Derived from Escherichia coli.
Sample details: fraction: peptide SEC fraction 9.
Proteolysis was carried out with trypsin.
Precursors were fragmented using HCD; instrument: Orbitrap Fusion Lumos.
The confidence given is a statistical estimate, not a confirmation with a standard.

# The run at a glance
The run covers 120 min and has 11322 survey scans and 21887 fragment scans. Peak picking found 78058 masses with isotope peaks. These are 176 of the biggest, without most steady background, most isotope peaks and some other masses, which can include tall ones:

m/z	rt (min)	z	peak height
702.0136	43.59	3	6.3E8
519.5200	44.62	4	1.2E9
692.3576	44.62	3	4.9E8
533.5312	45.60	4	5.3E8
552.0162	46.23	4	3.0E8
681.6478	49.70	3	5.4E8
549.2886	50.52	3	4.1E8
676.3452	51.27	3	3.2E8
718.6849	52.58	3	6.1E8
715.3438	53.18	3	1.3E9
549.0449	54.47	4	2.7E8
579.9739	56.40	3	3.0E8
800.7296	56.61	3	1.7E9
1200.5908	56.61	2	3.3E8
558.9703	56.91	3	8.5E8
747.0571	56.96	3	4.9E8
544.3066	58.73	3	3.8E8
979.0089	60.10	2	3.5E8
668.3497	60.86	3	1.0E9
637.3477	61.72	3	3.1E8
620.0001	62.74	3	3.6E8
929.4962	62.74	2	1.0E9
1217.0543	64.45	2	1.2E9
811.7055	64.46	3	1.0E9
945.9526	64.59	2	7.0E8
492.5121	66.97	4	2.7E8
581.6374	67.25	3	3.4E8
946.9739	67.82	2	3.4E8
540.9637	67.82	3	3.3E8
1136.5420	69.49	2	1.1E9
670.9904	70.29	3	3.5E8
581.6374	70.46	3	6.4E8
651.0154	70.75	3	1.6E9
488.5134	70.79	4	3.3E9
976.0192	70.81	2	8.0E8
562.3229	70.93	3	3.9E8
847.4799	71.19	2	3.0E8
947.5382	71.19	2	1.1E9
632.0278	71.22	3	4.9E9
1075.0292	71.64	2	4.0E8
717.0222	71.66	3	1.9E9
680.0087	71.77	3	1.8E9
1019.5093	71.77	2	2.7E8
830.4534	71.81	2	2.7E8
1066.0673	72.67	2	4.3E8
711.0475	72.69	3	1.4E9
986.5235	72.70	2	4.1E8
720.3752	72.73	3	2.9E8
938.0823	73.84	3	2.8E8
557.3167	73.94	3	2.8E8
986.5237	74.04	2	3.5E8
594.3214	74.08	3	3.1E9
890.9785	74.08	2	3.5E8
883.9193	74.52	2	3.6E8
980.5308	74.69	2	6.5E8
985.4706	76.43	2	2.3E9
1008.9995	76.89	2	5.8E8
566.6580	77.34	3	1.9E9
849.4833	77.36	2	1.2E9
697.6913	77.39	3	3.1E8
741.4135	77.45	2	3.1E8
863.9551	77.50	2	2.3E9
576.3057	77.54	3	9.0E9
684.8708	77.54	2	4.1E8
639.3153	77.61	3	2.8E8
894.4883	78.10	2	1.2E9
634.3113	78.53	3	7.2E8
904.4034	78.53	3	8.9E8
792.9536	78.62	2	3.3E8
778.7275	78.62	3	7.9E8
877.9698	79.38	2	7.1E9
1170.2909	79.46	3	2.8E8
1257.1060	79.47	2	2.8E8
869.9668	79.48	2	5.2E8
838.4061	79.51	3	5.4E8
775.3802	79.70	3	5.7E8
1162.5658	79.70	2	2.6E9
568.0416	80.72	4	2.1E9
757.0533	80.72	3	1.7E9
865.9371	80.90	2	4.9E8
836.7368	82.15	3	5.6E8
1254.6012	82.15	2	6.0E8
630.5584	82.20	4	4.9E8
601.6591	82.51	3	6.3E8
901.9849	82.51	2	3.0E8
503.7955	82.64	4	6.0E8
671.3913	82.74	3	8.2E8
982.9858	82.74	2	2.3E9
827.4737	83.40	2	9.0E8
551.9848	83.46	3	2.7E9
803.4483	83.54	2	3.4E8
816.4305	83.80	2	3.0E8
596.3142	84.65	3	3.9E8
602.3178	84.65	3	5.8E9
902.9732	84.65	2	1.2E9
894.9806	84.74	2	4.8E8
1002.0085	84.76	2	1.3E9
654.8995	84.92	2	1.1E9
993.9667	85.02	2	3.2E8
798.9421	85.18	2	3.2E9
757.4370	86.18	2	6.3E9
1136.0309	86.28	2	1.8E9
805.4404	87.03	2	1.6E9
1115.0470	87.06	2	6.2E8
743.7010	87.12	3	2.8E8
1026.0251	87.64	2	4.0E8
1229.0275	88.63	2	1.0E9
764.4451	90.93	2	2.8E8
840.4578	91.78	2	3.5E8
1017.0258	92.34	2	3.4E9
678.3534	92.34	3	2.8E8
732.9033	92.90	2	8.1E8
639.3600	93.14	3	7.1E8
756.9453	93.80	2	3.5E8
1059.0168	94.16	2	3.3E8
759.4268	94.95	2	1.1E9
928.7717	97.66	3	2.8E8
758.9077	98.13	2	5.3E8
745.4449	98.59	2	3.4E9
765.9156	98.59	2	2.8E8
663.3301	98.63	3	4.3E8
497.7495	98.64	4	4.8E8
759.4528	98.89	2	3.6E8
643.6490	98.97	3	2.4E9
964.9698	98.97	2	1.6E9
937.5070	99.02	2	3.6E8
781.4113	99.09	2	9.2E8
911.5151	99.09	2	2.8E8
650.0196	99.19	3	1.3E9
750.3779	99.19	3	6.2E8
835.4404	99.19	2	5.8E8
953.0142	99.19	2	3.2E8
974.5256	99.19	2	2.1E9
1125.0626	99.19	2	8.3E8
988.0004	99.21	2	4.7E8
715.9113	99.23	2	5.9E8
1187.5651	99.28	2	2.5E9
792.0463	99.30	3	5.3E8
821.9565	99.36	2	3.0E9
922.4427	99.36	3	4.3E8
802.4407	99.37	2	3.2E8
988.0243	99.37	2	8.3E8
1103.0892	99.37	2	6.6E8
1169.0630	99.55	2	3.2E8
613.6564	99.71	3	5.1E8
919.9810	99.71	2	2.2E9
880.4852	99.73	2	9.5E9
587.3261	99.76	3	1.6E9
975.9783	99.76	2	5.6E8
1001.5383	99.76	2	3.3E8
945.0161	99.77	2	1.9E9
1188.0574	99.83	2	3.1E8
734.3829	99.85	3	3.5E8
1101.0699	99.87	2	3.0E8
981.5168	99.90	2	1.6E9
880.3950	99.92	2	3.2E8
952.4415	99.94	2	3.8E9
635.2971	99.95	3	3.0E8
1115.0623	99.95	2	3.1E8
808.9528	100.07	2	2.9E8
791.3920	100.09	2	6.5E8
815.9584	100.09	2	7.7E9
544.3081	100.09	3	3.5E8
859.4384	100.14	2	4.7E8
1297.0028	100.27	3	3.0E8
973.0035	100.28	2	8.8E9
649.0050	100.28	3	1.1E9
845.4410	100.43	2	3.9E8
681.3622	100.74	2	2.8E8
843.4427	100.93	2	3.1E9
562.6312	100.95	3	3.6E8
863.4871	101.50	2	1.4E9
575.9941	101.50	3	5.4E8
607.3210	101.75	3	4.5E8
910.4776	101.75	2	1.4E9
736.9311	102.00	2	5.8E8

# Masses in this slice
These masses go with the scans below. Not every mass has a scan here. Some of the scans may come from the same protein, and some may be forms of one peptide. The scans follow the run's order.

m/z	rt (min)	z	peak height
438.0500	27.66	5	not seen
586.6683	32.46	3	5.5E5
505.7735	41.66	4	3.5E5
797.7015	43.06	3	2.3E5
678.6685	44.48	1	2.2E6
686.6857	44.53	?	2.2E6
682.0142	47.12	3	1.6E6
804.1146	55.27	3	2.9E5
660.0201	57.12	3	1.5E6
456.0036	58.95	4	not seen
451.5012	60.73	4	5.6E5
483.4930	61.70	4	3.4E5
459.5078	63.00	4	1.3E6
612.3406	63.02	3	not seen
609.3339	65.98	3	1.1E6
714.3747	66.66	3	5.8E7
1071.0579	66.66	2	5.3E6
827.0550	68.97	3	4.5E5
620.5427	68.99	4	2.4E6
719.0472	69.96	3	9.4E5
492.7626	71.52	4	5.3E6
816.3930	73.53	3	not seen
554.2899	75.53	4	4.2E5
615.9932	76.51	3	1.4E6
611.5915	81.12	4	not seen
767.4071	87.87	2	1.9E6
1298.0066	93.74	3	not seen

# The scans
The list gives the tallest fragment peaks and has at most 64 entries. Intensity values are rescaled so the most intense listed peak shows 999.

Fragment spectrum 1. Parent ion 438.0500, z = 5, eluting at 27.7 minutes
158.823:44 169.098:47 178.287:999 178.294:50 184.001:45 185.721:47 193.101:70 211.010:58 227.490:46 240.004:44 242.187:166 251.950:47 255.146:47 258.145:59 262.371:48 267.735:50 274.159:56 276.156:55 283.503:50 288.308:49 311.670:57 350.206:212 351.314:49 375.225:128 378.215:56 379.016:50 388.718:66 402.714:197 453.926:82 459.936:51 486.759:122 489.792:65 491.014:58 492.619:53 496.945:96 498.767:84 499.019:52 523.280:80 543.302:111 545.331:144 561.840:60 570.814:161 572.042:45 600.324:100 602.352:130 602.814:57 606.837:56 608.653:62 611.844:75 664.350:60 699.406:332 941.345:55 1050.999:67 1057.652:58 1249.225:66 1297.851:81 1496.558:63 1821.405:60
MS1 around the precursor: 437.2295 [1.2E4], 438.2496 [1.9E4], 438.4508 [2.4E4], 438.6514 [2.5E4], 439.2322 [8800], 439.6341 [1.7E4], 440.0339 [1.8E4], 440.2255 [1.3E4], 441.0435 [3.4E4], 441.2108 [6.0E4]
Matched peaks: no assignments
Matches: unknown

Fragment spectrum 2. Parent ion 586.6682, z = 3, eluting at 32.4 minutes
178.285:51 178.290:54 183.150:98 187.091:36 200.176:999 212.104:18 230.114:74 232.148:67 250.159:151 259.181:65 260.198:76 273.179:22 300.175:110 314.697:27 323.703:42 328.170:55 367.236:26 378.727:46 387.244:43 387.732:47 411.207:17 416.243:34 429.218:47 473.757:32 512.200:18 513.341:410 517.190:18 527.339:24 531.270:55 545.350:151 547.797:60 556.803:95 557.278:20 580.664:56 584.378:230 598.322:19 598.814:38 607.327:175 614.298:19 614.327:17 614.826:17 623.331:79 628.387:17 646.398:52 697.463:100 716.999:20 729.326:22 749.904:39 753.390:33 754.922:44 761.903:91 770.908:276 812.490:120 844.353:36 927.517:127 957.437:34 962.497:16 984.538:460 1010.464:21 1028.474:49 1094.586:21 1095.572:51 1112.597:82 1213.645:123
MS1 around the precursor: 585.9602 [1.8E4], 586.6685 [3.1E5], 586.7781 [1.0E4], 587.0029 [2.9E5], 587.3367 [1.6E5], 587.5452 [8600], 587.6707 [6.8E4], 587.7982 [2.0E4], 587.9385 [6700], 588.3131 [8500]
Matched peaks: no assignments
Matches: unassigned

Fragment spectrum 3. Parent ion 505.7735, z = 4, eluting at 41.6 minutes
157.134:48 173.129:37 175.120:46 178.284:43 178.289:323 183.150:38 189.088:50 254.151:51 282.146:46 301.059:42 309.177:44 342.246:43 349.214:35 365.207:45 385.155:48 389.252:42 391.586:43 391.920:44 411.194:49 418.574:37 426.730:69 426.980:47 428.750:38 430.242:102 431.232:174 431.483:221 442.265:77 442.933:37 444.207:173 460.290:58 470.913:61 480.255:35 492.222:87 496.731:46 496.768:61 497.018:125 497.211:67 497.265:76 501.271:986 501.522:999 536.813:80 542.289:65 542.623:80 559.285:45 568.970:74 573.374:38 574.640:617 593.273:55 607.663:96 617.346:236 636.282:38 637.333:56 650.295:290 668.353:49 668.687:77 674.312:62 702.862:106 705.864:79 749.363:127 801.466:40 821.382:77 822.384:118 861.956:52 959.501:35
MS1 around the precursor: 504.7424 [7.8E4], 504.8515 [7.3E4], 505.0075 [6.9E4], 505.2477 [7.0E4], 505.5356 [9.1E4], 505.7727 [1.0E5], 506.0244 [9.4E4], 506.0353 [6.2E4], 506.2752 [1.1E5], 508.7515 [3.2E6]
Matched peaks:
- p-NH3++++, 501.522
- p-H2O++++, 501.271
- y(16)+++, 574.640
- y(6), 650.295
- y(16)++++ 13C, 431.483
- y(16)++++, 431.232
- y(7), 749.363
- y(17)+++, 607.663
- y(4), 492.222
- y(15)+++ 13C, 542.623
- y(13)++, 705.864
- y(15)+++, 542.289
- y(13)+++, 470.913
- y(12)++, 637.333
- y(5), 593.273
- y(1), 175.120
- b(3)-NH3, 282.146
- b(7)-H2O++, 365.207
- y(9), 959.501
- y(9)++, 480.255
Matches:
1) QAVPTLHADKPLVGTGMER [0.75]
2) another sequence or form [0.25]

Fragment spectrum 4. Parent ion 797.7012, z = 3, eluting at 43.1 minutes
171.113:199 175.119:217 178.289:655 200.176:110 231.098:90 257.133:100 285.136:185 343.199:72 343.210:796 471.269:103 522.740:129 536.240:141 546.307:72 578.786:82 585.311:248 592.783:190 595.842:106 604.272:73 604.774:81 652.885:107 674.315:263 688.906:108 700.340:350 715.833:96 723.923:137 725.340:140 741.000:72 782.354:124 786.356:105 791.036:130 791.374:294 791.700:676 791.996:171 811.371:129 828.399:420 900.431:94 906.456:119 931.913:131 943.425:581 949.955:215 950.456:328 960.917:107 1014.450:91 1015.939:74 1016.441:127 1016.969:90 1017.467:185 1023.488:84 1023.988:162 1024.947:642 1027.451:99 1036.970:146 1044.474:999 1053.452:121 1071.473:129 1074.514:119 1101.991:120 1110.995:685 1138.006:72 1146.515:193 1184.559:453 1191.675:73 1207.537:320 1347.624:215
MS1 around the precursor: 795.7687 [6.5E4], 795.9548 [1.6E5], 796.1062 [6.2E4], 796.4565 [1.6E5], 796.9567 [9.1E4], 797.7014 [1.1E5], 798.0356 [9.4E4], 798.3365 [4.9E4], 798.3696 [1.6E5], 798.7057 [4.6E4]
Matched peaks:
- y(9), 1044.474
- y(3), 343.210
- y(20)++, 1110.995
- p-H2O+++, 791.700
- b(19)++, 1024.947
- y(8), 943.425
- b(12), 1184.559
- y(7), 828.399
- y(6), 700.340
- y(10), 1207.537
- b(13)++, 674.315
- y(5), 585.311
- y(1), 175.119
- b(13), 1347.624
- b(2), 171.113
- y(21)++, 1146.515
- b(12)++, 592.783
- y(18)++ 13C, 1017.467
- y(19)-NH3++, 1036.970
- b(11)++, 536.240
- y(16)++, 931.913
- y(7)-NH3, 811.371
- b(11), 1071.473
- y(9)++, 522.740
- b(19)-NH3++, 1016.441
- b(15)++, 782.354
- y(20)-H2O++, 1101.991
- b(18)++, 960.917
- y(4), 471.269
- y(9)-NH3, 1027.451
- b(14)-H2O++, 715.833
- y(18)++, 1016.969
- y(10)++ 13C, 604.774
- b(19)-H2O++, 1015.939
- y(10)++, 604.272
- y(20)+++, 741.000
- y(21)-NH3++, 1138.006
Matches:
1) VAMGGIGHTSC(cam)LYTDQDNQPAR [0.99]
Protein: Bifunctional aldehyde-alcohol dehydrogenase AdhE (adhE, P0A9Q8)

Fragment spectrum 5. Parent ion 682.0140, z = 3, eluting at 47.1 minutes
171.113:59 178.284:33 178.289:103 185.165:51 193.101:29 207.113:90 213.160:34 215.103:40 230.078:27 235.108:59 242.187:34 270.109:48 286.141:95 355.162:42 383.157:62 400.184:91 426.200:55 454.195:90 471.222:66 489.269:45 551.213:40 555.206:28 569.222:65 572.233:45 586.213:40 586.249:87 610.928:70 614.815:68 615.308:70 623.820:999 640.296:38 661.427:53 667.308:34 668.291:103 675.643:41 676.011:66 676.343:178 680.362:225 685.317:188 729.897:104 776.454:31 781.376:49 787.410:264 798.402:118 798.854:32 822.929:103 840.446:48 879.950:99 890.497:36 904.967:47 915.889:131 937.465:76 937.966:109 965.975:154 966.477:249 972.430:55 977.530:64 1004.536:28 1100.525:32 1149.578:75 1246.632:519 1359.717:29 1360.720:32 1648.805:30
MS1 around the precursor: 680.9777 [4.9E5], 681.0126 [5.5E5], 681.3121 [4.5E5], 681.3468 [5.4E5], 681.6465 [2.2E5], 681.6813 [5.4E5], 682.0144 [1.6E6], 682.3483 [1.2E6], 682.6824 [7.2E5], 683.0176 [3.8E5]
Matched peaks:
- y(12)++, 623.820
- y(12), 1246.632
- y(15)++, 787.410
- y(19)++ 13C, 966.477
- y(13)++, 680.362
- b(7), 685.317
- p-NH3+++, 676.343
- y(19)++, 965.975
- b(8), 798.402
- y(18)++ 13C, 937.966
- y(14)++, 729.897
- b(7)-NH3, 668.291
- y(16)++, 822.929
- y(17)++, 879.950
- b(3), 286.141
- b(4), 400.184
- b(5)-NH3, 454.195
- b(6), 586.249
- y(18)++, 937.465
- y(11), 1149.578
- y(12)-NH3++, 615.308
- y(12)-H2O++, 614.815
- p-H2O+++, 676.011
- b(5), 471.222
- b(6)-NH3, 569.222
- y(9), 977.530
- b(4)-NH3, 383.157
- b(2), 171.113
- y(6), 661.427
- VI-CO internal, 185.165
- b(8)-NH3, 781.376
- PGD internal, 270.109
- y(9)++, 489.269
- PGDSND internal, 586.213
- DV internal, 215.103
- y(8), 890.497
- b(7)-H2O, 667.308
- LK internal, 242.187
- VI internal, 213.160
- y(13) 13C, 1360.720
- y(7), 776.454
- y(13), 1359.717
- DN internal, 230.078
Matches:
1) LGDNADVIPGDSNDSSVLKK [0.99]
Protein: Voltage-gated potassium channel Kch (kch, P31069)

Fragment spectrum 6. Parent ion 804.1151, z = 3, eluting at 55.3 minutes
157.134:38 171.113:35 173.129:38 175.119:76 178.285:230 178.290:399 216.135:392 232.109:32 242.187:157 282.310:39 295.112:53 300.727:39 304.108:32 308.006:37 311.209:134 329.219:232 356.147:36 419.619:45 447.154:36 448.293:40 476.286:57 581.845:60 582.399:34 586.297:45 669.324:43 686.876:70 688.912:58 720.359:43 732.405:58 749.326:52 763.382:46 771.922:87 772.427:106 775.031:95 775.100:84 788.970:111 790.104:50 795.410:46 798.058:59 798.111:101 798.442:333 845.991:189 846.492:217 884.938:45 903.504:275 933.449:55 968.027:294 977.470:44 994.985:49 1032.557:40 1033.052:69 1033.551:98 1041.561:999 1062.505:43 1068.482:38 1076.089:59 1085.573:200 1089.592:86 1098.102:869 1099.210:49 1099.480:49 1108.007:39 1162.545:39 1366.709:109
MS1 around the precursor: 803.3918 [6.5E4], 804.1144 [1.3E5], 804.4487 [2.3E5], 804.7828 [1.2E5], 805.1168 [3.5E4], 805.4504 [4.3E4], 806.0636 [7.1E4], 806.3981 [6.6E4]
Matched peaks:
- y(18)++, 1041.561
- y(19)++, 1098.102
- b(2), 216.135
- p-NH3+++, 798.442
- y(17)++, 968.027
- y(16)++, 903.504
- b(3), 329.219
- y(15)++ 13C, 846.492
- y(15)++, 845.991
- KI internal, 242.187
- b(3)-H2O, 311.209
- y(14)++, 788.970
- p-H2O+++, 798.111
- y(18)-NH3++ 13C, 1033.551
- y(19)-NH3++, 1089.592
- y(20)+++, 775.100
- y(1), 175.119
- y(18)-NH3++, 1033.052
- y(10)++, 581.845
- y(19)+++, 732.405
- y(12)++, 688.912
- b(4), 476.286
- b(14)-H2O++, 763.382
- b(6), 720.359
- y(18)-H2O++, 1032.557
- a(4), 448.293
- IG internal, 171.113
Matches:
1) SKIFEDNSLTIGHTPLVRLNR [0.90]
Protein: Cysteine synthase A (cysK, P0ABK6)

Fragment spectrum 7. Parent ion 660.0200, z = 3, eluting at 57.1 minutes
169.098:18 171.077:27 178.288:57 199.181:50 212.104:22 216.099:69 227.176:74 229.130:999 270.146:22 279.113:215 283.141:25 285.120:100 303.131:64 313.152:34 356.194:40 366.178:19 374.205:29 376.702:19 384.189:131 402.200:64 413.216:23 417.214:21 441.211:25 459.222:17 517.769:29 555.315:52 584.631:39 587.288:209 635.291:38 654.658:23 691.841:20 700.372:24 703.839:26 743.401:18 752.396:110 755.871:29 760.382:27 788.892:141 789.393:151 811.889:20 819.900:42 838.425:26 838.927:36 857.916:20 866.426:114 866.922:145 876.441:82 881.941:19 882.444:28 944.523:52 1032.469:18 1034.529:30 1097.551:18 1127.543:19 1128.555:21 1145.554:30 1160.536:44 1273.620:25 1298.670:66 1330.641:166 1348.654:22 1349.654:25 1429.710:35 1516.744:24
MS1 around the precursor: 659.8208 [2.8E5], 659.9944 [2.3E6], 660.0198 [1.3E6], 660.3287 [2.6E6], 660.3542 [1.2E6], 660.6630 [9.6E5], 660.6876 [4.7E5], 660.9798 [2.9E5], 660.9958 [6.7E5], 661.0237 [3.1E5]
Matched peaks:
- y(6), 752.396
- y(15)++, 876.441
- b(2), 227.176
- b(8), 944.523
- a(2), 199.181
- y(14)++, 819.900
- y(15)+++, 584.631
- y(9), 1034.529
- y(13)++, 755.871
- y(9)++, 517.769
- y(3), 413.216
- y(12)++, 691.841
- y(6)++, 376.702
Matches:
1) LLLQQFSNPANPEIHEK [0.99]
Protein: Cysteine synthase A (cysK, P0ABK6)

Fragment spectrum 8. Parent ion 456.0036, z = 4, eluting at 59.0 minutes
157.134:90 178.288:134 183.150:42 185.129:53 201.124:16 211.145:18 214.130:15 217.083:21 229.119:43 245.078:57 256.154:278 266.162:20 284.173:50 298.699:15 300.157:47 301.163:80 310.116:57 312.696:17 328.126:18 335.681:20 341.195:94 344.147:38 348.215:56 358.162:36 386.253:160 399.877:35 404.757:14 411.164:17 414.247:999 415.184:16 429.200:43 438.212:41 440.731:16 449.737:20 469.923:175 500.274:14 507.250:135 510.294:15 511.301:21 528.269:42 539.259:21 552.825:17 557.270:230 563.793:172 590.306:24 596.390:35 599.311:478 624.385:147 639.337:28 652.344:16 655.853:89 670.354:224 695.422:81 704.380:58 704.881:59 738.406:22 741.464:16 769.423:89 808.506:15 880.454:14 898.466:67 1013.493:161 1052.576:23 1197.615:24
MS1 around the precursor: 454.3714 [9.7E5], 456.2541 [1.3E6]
Matched peaks:
- b(4), 414.247
- y(11)++, 599.311
- b(5)++, 256.154
- y(5), 557.270
- y(6), 670.354
- y(13)+++, 469.923
- y(10)++, 563.793
- y(9), 1013.493
- a(4), 386.253
- b(6), 624.385
- y(9)++, 507.250
- y(3), 341.195
- IA-CO internal, 157.134
- y(12)++, 655.853
- y(7), 769.423
- b(7), 695.422
- b(3), 301.163
- y(8), 898.466
- y(13)++ 13C, 704.881
- y(13)++, 704.380
- DE internal, 245.078
- DGH internal, 310.116
- b(7)++, 348.215
- IA internal, 185.129
- y(2), 284.173
- y(8)+++, 300.157
- LD internal, 229.119
- ALDE internal, 429.200
- LP-CO internal, 183.150
- y(4)-H2O, 438.212
- DEV internal, 344.147
- LDE internal, 358.162
- y(11)+++, 399.877
- a(6), 596.390
- PIALDE internal, 639.337
- y(11), 1197.615
- y(11)-H2O++, 590.306
- b(10), 1052.576
- TD internal, 217.083
- b(5), 511.301
- y(5)-H2O, 539.259
- y(2)-H2O, 266.162
- y(6)++, 335.681
- y(8)++, 449.737
- LP internal, 211.145
- TDGH internal, 411.164
- b(6)++, 312.696
- y(6)-H2O, 652.344
- y(8)-H2O++, 440.731
- SL internal, 201.124
- PIALD internal, 510.294
- b(2), 214.130
- b(8), 808.506
- b(8)++, 404.757
- y(8)-H2O, 880.454
Matches:
1) RGSLPIALDEVITDGHK [0.99]
Protein: Bifunctional aldehyde-alcohol dehydrogenase AdhE (adhE, P0A9Q8)

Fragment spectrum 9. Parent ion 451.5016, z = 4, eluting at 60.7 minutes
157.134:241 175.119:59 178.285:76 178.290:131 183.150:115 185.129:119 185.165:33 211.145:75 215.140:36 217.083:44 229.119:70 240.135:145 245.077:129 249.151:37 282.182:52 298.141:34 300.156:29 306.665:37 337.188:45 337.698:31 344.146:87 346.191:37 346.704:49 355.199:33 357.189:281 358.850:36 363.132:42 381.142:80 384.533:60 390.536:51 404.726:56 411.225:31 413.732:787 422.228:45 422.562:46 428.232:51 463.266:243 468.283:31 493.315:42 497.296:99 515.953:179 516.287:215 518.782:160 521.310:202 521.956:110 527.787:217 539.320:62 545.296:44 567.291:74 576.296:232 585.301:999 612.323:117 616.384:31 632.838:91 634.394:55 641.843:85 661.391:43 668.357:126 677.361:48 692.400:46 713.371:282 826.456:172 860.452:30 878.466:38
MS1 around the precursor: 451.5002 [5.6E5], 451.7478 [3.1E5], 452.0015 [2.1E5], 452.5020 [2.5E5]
Matched peaks:
- y(7)++, 413.732
- y(6), 713.371
- y(6)++, 357.189
- y(8)++, 463.266
- IA-CO internal, 157.134
- y(10)++, 576.296
- y(9)++, 527.787
- y(14)+++ 13C, 516.287
- b(6)-H2O, 521.310
- y(14)+++, 515.953
- y(7), 826.456
- y(9)-H2O++, 518.782
- b(3)-H2O, 240.135
- y(12)++, 668.357
- IA internal, 185.129
- y(5), 612.323
- LP-CO internal, 183.150
- y(4), 497.296
- y(11)++, 632.838
- LP internal, 211.145
- y(10)-H2O++, 567.291
- EV internal, 229.119
- b(6), 539.320
- y(10)+++, 384.533
- y(1), 175.119
- y(7)-H2O++, 404.726
- b(7)-H2O, 634.394
- PIA internal, 282.182
- y(11)+++ 13C, 422.562
- b(4)-H2O, 337.188
- y(11)+++, 422.228
- TD internal, 217.083
- b(9), 878.466
- y(4)++, 249.151
- y(5)++, 306.665
- IT internal, 215.140
- b(4), 355.199
- b(5), 468.283
- b(9)-H2O, 860.452
Matches:
1) GSLPIALD(-h2o)EVITDGHKR [0.45]
2) GSLPIALDE(-h2o)VITDGHKR [0.30]
3) another sequence or form [0.25]
Too few site-determining ions to place the modification firmly.
Protein: Bifunctional aldehyde-alcohol dehydrogenase AdhE (adhE, P0A9Q8), if the peptide is right

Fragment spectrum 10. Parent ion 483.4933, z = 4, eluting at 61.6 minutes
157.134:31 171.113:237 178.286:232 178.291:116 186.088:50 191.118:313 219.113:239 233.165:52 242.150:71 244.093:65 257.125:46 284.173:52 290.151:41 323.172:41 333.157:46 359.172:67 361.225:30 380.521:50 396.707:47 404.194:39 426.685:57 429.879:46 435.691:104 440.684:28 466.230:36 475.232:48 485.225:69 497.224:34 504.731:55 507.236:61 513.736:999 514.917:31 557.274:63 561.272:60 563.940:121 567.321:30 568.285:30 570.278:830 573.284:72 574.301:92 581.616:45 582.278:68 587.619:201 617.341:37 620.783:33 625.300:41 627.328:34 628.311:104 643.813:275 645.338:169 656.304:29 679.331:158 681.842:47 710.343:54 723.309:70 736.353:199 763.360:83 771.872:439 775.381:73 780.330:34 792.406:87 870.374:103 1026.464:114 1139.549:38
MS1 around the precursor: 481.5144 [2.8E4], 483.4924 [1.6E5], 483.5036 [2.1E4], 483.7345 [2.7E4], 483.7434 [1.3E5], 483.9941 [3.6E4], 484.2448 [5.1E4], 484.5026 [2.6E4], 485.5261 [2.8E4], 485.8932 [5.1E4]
Matched peaks:
- y(9)++, 513.736
- y(10)++, 570.278
- y(14)++, 771.872
- AF-CO internal, 191.118
- y(11)++, 643.813
- AF internal, 219.113
- b(2), 171.113
- y(16)+++, 587.619
- y(13)++, 736.353
- b(7), 645.338
- y(12)++, 679.331
- y(15)+++, 563.940
- y(9), 1026.464
- b(7)-NH3, 628.311
- y(7)++, 435.691
- y(7), 870.374
- b(6), 574.301
- b(8), 792.406
- y(14)-NH3++, 763.360
- b(8)-NH3, 775.381
- y(5), 573.284
- b(3), 242.150
- y(8)++, 485.225
- b(6)-NH3, 557.274
- y(10)-H2O++, 561.272
- y(7)-H2O++, 426.685
- y(9)-H2O++, 504.731
- y(6), 710.343
- y(2), 284.173
- y(10)+++, 380.521
- AN internal, 186.088
- ANA internal, 257.125
- FAN internal, 333.157
- AFA internal, 290.151
- AFAN internal, 404.194
- y(10), 1139.549
- a(7), 617.341
- b(7)-H2O, 627.328
- y(14)+++, 514.917
Matches:
1) GIAFANAFLGVC(cam)HSMAHK [0.99]
Protein: Bifunctional aldehyde-alcohol dehydrogenase AdhE (adhE, P0A9Q8)

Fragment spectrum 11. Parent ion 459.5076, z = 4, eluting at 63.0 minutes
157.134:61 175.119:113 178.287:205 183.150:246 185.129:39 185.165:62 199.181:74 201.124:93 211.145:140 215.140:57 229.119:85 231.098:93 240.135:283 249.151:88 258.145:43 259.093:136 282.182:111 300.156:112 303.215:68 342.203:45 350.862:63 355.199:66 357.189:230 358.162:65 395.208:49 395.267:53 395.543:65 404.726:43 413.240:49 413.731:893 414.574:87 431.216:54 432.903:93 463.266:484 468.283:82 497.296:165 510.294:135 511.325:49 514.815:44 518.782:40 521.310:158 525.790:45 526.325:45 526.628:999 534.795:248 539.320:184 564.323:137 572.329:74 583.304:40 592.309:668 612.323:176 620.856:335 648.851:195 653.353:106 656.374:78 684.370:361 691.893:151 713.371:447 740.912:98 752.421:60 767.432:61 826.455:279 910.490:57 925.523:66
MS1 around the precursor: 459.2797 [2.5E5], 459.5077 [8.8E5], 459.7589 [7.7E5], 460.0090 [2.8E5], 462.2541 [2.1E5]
Matched peaks:
- y(14)+++, 526.628
- y(7)++, 413.731
- y(10)++, 592.309
- y(8)++, 463.266
- y(6), 713.371
- y(12)++, 684.370
- b(3)-H2O, 240.135
- y(7), 826.455
- y(9)++, 534.795
- LP-CO internal, 183.150
- y(6)++, 357.189
- y(11)++, 648.851
- b(6), 539.320
- y(5), 612.323
- y(4), 497.296
- b(6)-H2O, 521.310
- LP internal, 211.145
- y(15)+++, 564.323
- DE(me) internal, 259.093
- PIALD internal, 510.294
- y(1), 175.119
- ALD internal, 300.156
- PIA internal, 282.182
- PIALDE(me) internal, 653.353
- y(13)++, 740.912
- SL internal, 201.124
- DE(me)-CO internal, 231.098
- y(11)+++, 432.903
- y(4)++, 249.151
- LD internal, 229.119
- b(5), 468.283
- y(2), 303.215
- y(8), 925.523
- b(4), 355.199
- DE(me)V internal, 358.162
- y(10)+++ 13C, 395.543
- IA-CO internal, 157.134
- b(8), 767.432
- b(9), 910.490
- IT internal, 215.140
- LPIA internal, 395.267
- IALD internal, 413.240
- a(6), 511.325
- y(10)+++, 395.208
- y(9)-H2O++, 525.790
- b(3), 258.145
- y(7)-H2O++, 404.726
- y(10)-H2O++, 583.304
- IA internal, 185.129
Matches:
1) GSLPIALDE(me)VITDGHKR [0.90]
Protein: Bifunctional aldehyde-alcohol dehydrogenase AdhE (adhE, P0A9Q8)

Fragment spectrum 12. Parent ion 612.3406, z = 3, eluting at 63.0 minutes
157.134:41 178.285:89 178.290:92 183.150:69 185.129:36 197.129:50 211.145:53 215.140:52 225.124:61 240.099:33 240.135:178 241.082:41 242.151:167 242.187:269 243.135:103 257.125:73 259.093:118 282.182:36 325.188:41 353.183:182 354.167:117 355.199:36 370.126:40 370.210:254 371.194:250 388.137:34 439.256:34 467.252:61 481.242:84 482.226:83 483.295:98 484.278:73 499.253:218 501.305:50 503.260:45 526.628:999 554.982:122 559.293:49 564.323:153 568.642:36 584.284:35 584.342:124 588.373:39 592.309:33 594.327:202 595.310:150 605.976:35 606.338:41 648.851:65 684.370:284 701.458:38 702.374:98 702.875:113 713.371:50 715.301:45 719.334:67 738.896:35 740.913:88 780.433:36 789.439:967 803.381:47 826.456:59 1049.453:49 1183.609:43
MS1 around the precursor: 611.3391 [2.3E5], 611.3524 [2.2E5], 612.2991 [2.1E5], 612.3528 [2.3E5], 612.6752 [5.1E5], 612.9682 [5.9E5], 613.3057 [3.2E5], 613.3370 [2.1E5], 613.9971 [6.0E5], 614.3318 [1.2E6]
Matched peaks:
- y(14)+++, 526.628
- y(14)++, 789.439
- y(12)++, 684.370
- b(3)-H2O, 240.135
- y(15)+++, 564.323
- y(13)++, 740.913
- y(11)++, 648.851
- y(7), 826.456
- y(6), 713.371
- y(10), 1183.609
- p-H2O+++, 606.338
- y(14)-H2O++, 780.433
- PIA internal, 282.182
- b(4), 355.199
- y(10)++, 592.309
Matches:
1) GSLPIALDE(me)VITDGHKR [0.25]
2) GSLPIALD(me)EVITDGHKR [0.10]
3) another sequence or form [0.65]
Too few site-determining ions to place the modification firmly.
Protein: Bifunctional aldehyde-alcohol dehydrogenase AdhE (adhE, P0A9Q8), if the peptide is right

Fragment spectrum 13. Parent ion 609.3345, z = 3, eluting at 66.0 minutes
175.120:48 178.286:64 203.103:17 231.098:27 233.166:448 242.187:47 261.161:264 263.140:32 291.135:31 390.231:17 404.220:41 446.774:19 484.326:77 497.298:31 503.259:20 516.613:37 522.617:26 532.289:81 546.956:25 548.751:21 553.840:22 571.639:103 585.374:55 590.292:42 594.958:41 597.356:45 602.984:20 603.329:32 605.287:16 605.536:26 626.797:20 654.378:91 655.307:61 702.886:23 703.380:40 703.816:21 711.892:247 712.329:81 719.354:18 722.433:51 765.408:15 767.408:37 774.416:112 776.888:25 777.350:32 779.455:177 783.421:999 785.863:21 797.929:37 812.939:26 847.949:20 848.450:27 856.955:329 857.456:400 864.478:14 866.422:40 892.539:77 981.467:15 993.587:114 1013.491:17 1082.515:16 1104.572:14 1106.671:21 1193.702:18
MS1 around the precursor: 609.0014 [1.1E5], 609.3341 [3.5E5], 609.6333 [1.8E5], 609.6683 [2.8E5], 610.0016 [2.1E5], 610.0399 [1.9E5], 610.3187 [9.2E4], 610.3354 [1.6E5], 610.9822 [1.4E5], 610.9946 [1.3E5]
Matched peaks:
- y(14)++, 783.421
- a(2), 233.166
- y(15)++ 13C, 857.456
- y(15)++, 856.955
- b(2), 261.161
- y(13)++, 711.892
- y(7), 779.455
- y(9), 993.587
- y(14)-H2O++, 774.416
- y(15)+++, 571.639
- y(12)++, 654.378
- y(8), 892.539
- y(4), 484.326
- y(5), 585.374
- y(6), 722.433
- y(1), 175.120
- y(11)++, 597.356
- b(3), 404.220
- y(13)-NH3++, 703.380
- p-H2O+++, 603.329
- FE(me)-CO internal, 263.140
- y(9)++, 497.298
- FE(me) internal, 291.135
- y(15)-NH3++, 848.450
- y(14)+++, 522.617
- y(13)-H2O++, 702.886
- y(10)++, 553.840
- y(10), 1106.671
- y(15)-H2O++, 847.949
- y(8)++, 446.774
- y(11), 1193.702
- y(7)++, 390.231
Matches:
1) IFE(me)DNSLTIGHTPLVR [0.90]
Protein: Cysteine synthase A (cysK, P0ABK6)

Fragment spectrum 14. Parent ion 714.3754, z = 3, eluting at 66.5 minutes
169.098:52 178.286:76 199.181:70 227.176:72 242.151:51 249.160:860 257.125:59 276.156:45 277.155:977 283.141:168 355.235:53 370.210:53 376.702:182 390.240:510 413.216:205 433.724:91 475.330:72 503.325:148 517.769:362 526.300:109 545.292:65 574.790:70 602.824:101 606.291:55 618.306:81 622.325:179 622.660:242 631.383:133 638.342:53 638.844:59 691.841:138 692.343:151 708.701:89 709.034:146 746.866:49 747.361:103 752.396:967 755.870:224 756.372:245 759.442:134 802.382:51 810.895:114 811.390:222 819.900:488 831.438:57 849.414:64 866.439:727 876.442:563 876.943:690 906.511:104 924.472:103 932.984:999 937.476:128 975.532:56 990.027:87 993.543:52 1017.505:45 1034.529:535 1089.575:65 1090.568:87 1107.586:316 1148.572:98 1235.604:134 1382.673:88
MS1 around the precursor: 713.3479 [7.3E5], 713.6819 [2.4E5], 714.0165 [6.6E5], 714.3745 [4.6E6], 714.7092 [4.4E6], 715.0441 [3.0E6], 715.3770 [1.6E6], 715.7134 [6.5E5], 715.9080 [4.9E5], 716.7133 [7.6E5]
Against scan 7, the neutral mass is about 163.07 Da heavier. The peaks in common include scan 7's y(6), y(6)++, y(9), y(9)++, y(12)++, y(13)++, y(14)++ and y(15)++. Shifted by that mass: that scan's b(2) to 390.240 (b(3) here), b(8) to 1107.586 (b(9) here).
Matched peaks:
- y(16)++, 932.984
- b(2), 277.155
- y(6), 752.396
- a(2), 249.160
- y(7), 866.439
- y(15)++ 13C, 876.943
- y(15)++, 876.442
- y(9), 1034.529
- b(3), 390.240
- y(14)++, 819.900
- y(9)++, 517.769
- b(9), 1107.586
- y(13)++ 13C, 756.372
- y(16)+++ 13C, 622.660
- y(13)++, 755.870
- y(14)-NH3++, 811.390
- y(3), 413.216
- y(6)++, 376.702
- y(16)+++, 622.325
- NPA internal, 283.141
- y(12)++ 13C, 692.343
- b(4), 503.325
- p-NH3+++ 13C, 709.034
- y(12)++, 691.841
- y(11), 1235.604
- b(6), 759.442
- b(5), 631.383
- y(8), 937.476
- y(14)-H2O++, 810.895
- y(4), 526.300
- b(7), 906.511
- b(16)-H2O++, 924.472
- y(13)-NH3++, 747.361
- y(10), 1148.572
- y(7)++, 433.724
- p-NH3+++, 708.701
- y(12), 1382.673
- b(9)-NH3, 1090.568
- y(11)++, 618.306
- LL internal, 227.176
- a(4), 475.330
- LL-CO internal, 199.181
- y(10)++, 574.790
- b(9)-H2O, 1089.575
- y(7)-NH3, 849.414
- QQ internal, 257.125
- b(8)-H2O, 975.532
- PEIHE internal, 606.291
- LLQ internal, 355.235
- LQQ internal, 370.210
- PA internal, 169.098
- b(8), 993.543
- LQ internal, 242.151
- y(13)-H2O++, 746.866
- y(9)-NH3, 1017.505
- y(2), 276.156
Matches:
1) YLLLQQFSNPANPEIHEK [0.99]
Protein: Cysteine synthase A (cysK, P0ABK6)

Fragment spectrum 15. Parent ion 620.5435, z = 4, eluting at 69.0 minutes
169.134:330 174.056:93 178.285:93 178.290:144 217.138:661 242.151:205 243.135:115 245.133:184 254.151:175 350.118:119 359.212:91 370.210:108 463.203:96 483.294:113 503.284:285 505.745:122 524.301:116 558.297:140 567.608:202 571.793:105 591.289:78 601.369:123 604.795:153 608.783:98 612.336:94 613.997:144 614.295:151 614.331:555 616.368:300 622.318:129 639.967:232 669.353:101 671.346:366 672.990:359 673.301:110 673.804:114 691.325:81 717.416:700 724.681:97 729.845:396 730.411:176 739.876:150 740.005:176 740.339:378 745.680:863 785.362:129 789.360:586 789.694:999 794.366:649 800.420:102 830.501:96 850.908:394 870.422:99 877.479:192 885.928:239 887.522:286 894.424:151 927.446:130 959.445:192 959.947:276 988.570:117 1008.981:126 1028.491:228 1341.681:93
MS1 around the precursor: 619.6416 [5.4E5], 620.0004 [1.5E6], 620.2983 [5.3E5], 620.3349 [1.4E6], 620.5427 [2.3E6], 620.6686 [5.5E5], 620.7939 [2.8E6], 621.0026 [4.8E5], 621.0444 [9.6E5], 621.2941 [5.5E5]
Matched peaks:
- y(18)+++ 13C, 789.694
- y(17)+++, 745.680
- a(2), 217.138
- y(18)+++, 789.360
- y(11)++, 671.346
- y(16)+++, 672.990
- y(15)++ 13C, 959.947
- y(14)++, 885.928
- y(15)+++, 639.967
- y(7), 877.479
- y(15)++, 959.445
- b(2), 245.133
- y(6), 730.411
- y(12)++, 739.876
- y(9)++, 558.297
- y(15)-CH4SO++, 927.446
- y(16)++, 1008.981
- y(5), 601.369
- b(3), 463.203
- y(11), 1341.681
Matches:
1) IMW(diox)VM(ox)YEHPETHFEELALR [0.90]
Protein: Bifunctional aldehyde-alcohol dehydrogenase AdhE (adhE, P0A9Q8)

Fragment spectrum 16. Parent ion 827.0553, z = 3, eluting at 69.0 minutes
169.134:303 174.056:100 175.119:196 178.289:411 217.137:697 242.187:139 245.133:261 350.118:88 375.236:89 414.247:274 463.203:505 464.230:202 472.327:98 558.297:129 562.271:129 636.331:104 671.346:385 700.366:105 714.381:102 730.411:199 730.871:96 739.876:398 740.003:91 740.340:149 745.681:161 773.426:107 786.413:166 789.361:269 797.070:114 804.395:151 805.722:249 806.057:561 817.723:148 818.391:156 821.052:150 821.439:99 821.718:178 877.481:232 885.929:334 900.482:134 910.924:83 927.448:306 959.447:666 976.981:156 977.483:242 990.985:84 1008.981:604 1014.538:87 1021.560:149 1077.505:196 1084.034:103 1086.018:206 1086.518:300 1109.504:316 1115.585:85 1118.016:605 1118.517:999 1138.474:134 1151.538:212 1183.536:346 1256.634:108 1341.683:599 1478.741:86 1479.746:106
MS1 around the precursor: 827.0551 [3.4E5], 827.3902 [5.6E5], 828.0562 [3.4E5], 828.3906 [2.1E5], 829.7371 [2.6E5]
The same neutral mass as scan 15, at another charge and at about the same time. Shared peaks include scan 15's y(11), y(11)++, y(12)++, y(14)++, y(15)++, y(16)++, y(17)+++ and y(18)+++.
Matched peaks:
- y(17)++ 13C, 1118.517
- a(2), 217.137
- y(15)++, 959.447
- y(17)++, 1118.016
- y(16)++, 1008.981
- y(11), 1341.683
- p-CH4SO+++ 13C, 806.057
- b(3), 463.203
- y(12)++, 739.876
- y(11)++, 671.346
- y(18)++, 1183.536
- y(14)++, 885.929
- y(17)-NH3++, 1109.504
- y(15)-CH4SO++, 927.448
- y(17)-CH4SO++ 13C, 1086.518
- y(18)+++, 789.361
- b(2), 245.133
- p-CH4SO+++, 805.722
- y(16)-CH4SO++ 13C, 977.483
- y(7), 877.481
- y(18)-CH4SO++, 1151.538
- y(17)-CH4SO++, 1086.018
- y(6), 730.411
- y(1), 175.119
- y(17)+++, 745.681
- y(16)-CH4SO++, 976.981
- y(13)++, 804.395
- p-H2O+++, 821.052
- b(8), 1138.474
- b(4), 562.271
- y(9)++, 558.297
- y(12) 13C, 1479.746
- y(4), 472.327
- y(12)-H2O++, 730.871
- MW(diox) internal, 350.118
- y(8), 1014.538
- y(12), 1478.741
- y(9), 1115.585
Matches:
1) IMW(diox)VM(ox)YEHPETHFEELALR [0.90]
Protein: Bifunctional aldehyde-alcohol dehydrogenase AdhE (adhE, P0A9Q8)

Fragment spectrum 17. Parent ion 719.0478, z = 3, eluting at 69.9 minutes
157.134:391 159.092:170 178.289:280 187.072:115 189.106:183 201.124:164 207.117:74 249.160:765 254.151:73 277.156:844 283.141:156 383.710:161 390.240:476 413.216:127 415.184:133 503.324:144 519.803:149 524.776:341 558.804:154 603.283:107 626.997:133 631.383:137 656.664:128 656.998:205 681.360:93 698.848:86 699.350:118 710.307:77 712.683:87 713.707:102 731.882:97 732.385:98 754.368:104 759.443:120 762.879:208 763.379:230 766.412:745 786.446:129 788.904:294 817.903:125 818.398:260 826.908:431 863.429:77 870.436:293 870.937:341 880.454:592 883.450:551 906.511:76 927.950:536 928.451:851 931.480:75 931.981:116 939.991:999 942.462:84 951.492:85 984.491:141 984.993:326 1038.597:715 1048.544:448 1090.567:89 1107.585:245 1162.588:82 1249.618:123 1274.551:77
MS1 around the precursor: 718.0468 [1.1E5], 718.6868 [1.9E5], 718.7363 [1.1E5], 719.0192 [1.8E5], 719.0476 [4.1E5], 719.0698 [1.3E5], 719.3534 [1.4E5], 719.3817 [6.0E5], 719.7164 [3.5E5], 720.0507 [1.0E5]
Relative to scan 14, the neutral mass is about 14.02 Da heavier. Shared peaks include scan 14's b(2), b(3), b(4), b(5), b(6), b(7), b(9) and y(3). Moved by the same mass, divided by the ion's charge: scan 14's y(6) to 766.412, y(6)++ to 383.710, y(7) to 880.454, y(8) to 951.492, y(9) to 1048.544.
Matched peaks:
- y(16)++, 939.991
- b(2), 277.156
- a(2), 249.160
- y(6), 766.412
- y(7), 880.454
- y(15)++, 883.450
- b(3), 390.240
- y(9), 1048.544
- y(14)++, 826.908
- y(9)++, 524.776
- y(14)-NH3++, 818.398
- b(9), 1107.585
- y(13)++ 13C, 763.379
- y(13)++, 762.879
- y(6)++, 383.710
- NPA internal, 283.141
- b(4), 503.324
- b(5), 631.383
- y(16)+++, 626.997
- y(3), 413.216
- y(14)-H2O++, 817.903
- y(11), 1249.618
- b(6), 759.443
- y(12)++ 13C, 699.350
- b(16)-NH3++, 931.981
- y(13)-NH3++, 754.368
- b(9)-NH3, 1090.567
- y(12)++, 698.848
- y(8), 951.492
- y(10), 1162.588
- y(7)-NH3, 863.429
- b(7), 906.511
- b(16)-H2O++, 931.480
Matches:
1) YLLLQQFSNPANPE(me)IHEK [0.85]
2) another sequence or form [0.15]
Protein: Cysteine synthase A (cysK, P0ABK6)

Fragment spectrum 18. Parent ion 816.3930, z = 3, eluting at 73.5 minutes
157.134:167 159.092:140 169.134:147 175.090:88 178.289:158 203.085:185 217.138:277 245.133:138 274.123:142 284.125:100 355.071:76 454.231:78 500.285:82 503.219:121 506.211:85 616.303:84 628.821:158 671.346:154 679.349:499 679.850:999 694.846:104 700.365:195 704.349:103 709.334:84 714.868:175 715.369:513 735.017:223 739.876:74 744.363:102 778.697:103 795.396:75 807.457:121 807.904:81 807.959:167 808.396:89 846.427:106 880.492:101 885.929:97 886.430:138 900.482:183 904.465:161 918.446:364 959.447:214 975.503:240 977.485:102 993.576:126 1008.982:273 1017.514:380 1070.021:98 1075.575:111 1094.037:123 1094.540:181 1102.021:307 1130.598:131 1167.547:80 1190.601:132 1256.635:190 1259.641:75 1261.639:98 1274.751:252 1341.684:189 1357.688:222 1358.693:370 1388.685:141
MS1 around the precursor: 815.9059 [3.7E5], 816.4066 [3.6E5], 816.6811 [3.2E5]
Relative to scan 16, the neutral mass is about 31.99 Da lighter. The peaks in common include that scan's b(2), y(11), y(11)++, y(12)++, y(14)++, y(15)++ and y(16)++. Moved by the same mass, divided by the ion's charge: that scan's y(17)++ to 1102.021, y(17)+++ to 735.017, y(18)++ to 1167.547, y(18)+++ to 778.697.
Matched peaks:
- y(17)++, 1102.021
- a(2), 217.138
- y(16)++, 1008.982
- y(17)+++, 735.017
- y(15)++, 959.447
- y(11), 1341.684
- y(11)++, 671.346
- Imm-W, 159.092
- y(14)++ 13C, 886.430
- b(2), 245.133
- y(18)+++, 778.697
- y(17)-CH4SO++, 1070.021
- y(14)++, 885.929
- y(18)++, 1167.547
- y(13)-H2O++, 795.396
- y(12)++, 739.876
Matches:
1) IMWVM(ox)YEHPETHFEELALR [0.90]
Protein: Bifunctional aldehyde-alcohol dehydrogenase AdhE (adhE, P0A9Q8)

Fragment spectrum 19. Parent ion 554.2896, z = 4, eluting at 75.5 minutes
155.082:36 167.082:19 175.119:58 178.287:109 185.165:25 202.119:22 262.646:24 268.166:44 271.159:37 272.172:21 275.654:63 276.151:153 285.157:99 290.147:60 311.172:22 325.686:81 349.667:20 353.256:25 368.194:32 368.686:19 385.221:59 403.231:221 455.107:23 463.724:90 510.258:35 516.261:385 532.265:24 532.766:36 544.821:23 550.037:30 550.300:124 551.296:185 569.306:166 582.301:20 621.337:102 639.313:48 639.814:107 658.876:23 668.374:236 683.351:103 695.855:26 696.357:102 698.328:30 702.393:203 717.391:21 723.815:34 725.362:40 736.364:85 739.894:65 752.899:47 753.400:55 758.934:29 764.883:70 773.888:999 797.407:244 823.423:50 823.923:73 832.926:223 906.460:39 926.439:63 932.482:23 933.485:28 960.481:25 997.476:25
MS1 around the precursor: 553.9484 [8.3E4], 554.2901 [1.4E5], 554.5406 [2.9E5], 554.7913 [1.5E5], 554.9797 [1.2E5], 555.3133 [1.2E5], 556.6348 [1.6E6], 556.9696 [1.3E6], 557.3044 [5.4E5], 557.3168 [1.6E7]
Matched peaks:
- y(12)++, 773.888
- y(12)+++, 516.261
- b(14)++, 797.407
- b(7), 668.374
- b(15)++, 832.926
- y(3), 403.231
- b(6)-H2O, 551.296
- b(6), 569.306
- b(6)-H2O++, 276.151
- y(4), 550.300
- b(12)++, 683.351
- y(5), 621.337
- b(6)++, 285.157
- y(6), 736.364
- b(7)-H2O++, 325.686
- b(15)-H2O++, 823.923
- y(12)-H2O++, 764.883
- b(13)++, 739.894
- y(4)++, 275.654
- y(2), 290.147
- b(4), 385.221
- y(1), 175.119
- y(13)++, 823.423
- y(11)++, 725.362
- b(16)++, 906.460
- b(4)-NH3, 368.194
- p-NH3++++, 550.037
- PWREE internal, 698.328
- y(8)-H2O, 960.481
- y(5)++, 311.172
- y(3)++, 202.119
- y(6)++, 368.686
Matches:
1) KGAQPSVPWREEIDAFLDR [0.99]
Protein: Ribokinase (rbsK, P0A9J7)

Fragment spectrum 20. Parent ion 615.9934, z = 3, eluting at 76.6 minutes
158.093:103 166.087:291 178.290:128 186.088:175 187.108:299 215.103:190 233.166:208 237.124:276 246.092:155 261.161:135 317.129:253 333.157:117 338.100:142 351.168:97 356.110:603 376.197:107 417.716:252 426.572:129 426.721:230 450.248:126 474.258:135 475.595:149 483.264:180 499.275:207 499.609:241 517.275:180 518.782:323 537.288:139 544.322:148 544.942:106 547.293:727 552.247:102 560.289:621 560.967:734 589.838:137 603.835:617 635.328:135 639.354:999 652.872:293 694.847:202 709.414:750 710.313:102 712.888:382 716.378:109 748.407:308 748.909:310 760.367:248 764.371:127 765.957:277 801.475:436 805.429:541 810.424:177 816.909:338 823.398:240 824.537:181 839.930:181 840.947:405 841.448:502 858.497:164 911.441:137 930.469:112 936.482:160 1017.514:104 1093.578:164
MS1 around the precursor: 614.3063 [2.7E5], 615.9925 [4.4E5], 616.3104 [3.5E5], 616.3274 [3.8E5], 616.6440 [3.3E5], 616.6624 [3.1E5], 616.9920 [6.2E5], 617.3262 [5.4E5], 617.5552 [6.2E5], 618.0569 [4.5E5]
Matched peaks:
- b(13)++, 639.354
- b(11)++, 547.293
- b(12)++, 603.835
- b(16)++, 805.429
- b(17)++ 13C, 841.448
- b(17)++, 840.947
- b(14)++, 712.888
- b(10)++, 518.782
- b(15)++ 13C, 748.909
- b(15)++, 748.407
- y(1), 166.087
- y(2), 237.124
- b(8)-H2O++, 417.716
- b(8)++, 426.721
- b(9)++, 483.264
- y(8), 810.424
- b(11), 1093.578
- b(9)-H2O++, 474.258
- y(3)-H2O, 333.157
- b(7)++, 376.197
- y(5)-NH3, 552.247
- y(3), 351.168
Matches:
1) ERVHSAATIAGIAFANAF [0.99]
Protein: Bifunctional aldehyde-alcohol dehydrogenase AdhE (adhE, P0A9Q8)

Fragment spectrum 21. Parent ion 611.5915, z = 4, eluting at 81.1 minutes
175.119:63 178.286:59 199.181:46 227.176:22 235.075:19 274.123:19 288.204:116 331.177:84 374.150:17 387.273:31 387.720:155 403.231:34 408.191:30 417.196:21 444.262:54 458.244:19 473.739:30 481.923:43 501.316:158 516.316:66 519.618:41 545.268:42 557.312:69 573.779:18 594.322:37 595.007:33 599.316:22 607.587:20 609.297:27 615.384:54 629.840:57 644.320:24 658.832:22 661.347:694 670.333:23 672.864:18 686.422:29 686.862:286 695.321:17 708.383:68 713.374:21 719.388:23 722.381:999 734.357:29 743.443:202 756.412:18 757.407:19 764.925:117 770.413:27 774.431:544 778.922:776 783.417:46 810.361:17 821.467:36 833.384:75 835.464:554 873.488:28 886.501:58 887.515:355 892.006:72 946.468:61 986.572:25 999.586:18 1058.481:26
Matched peaks:
- b(14)++, 722.381
- b(15)++, 778.922
- y(5), 661.347
- b(16)++, 835.464
- y(6), 774.431
- y(7), 887.515
- b(13)++, 686.862
- y(4), 501.316
- y(6)++, 387.720
- y(2), 288.204
- y(5)++, 331.177
- b(17)++, 892.006
- b(16)+++, 557.312
- y(1), 175.119
- b(12)++, 629.840
- y(7)++, 444.262
- LL-CO internal, 199.181
- b(7), 783.417
- b(14)+++, 481.923
- b(15)+++, 519.618
- b(11)++, 594.322
- b(17)+++, 595.007
- y(3), 387.273
- b(15)-NH3++, 770.413
- y(5)-NH3, 644.320
- b(6), 670.333
- b(20)+++, 719.388
- LL internal, 227.176
- b(14)-H2O++, 713.374
- IC(cam) internal, 274.123
- y(6)-NH3, 757.407
- b(13)+++, 458.244
- C(cam)NV internal, 374.150
Matches:
1) LGSQFHIPHGLANALLIC(cam)NVIR [0.99]
Protein: Bifunctional aldehyde-alcohol dehydrogenase AdhE (adhE, P0A9Q8)

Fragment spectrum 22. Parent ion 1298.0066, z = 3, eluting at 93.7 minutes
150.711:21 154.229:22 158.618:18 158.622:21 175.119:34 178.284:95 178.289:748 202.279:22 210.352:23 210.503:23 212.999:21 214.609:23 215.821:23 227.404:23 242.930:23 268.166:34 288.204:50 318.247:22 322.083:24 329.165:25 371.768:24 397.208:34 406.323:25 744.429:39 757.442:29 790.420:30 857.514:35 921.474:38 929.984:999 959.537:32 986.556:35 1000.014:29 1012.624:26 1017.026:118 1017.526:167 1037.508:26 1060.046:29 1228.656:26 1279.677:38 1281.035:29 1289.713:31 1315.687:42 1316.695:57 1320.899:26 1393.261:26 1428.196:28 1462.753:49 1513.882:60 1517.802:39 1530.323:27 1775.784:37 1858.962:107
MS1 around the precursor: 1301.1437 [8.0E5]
Matched peaks: no assignments
Matches: no confident match

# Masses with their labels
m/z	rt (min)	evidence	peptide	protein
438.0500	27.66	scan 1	unassigned	-
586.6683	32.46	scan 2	unassigned	-
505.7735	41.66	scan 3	QAVPTLHADKPLVGTGMER (uncertain)	-
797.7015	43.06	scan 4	VAMGGIGHTSC(cam)LYTDQDNQPAR	adhE
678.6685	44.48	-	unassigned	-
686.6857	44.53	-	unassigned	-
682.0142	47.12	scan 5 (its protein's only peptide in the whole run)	LGDNADVIPGDSNDSSVLKK	kch (rests on one peptide)
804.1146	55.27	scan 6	SKIFEDNSLTIGHTPLVRLNR	cysK
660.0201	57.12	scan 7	LLLQQFSNPANPEIHEK	cysK
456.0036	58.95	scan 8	RGSLPIALDEVITDGHK	adhE
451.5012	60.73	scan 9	GSLPIALD(-h2o)EVITDGHKR (only a guess)	adhE, if the peptide is right
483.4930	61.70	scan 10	GIAFANAFLGVC(cam)HSMAHK	adhE
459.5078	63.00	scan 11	GSLPIALDE(me)VITDGHKR	adhE
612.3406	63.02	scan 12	GSLPIALDE(me)VITDGHKR (only a guess)	adhE, if the peptide is right
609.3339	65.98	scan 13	IFE(me)DNSLTIGHTPLVR	cysK
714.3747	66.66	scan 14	YLLLQQFSNPANPEIHEK	cysK
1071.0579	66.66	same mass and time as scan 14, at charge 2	YLLLQQFSNPANPEIHEK	cysK
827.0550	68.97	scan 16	IMW(diox)VM(ox)YEHPETHFEELALR	adhE
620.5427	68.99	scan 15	IMW(diox)VM(ox)YEHPETHFEELALR	adhE
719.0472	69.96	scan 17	YLLLQQFSNPANPE(me)IHEK	cysK
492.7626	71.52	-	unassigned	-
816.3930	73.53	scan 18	IMWVM(ox)YEHPETHFEELALR	adhE
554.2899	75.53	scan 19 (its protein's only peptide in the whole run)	KGAQPSVPWREEIDAFLDR	rbsK (rests on one peptide)
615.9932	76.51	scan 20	ERVHSAATIAGIAFANAF	adhE
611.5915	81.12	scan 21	LGSQFHIPHGLANALLIC(cam)NVIR	adhE
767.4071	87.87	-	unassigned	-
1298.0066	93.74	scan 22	unassigned	-

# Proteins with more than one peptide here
- Scans 4, 8, 10, 11, 15, 16, 18, 20 and 21: 7 peptides of Bifunctional aldehyde-alcohol dehydrogenase AdhE (adhE, P0A9Q8). These scans cover residues 360-381, 464-481, 554-572 and 701-750 of its 891 residues. Scans 9 and 12 may belong here too.
- Scans 6, 7, 13, 14 and 17: 4 peptides of Cysteine synthase A (cysK, P0ABK6). These scans cover residues 2-22 and 138-155 of its 323 residues.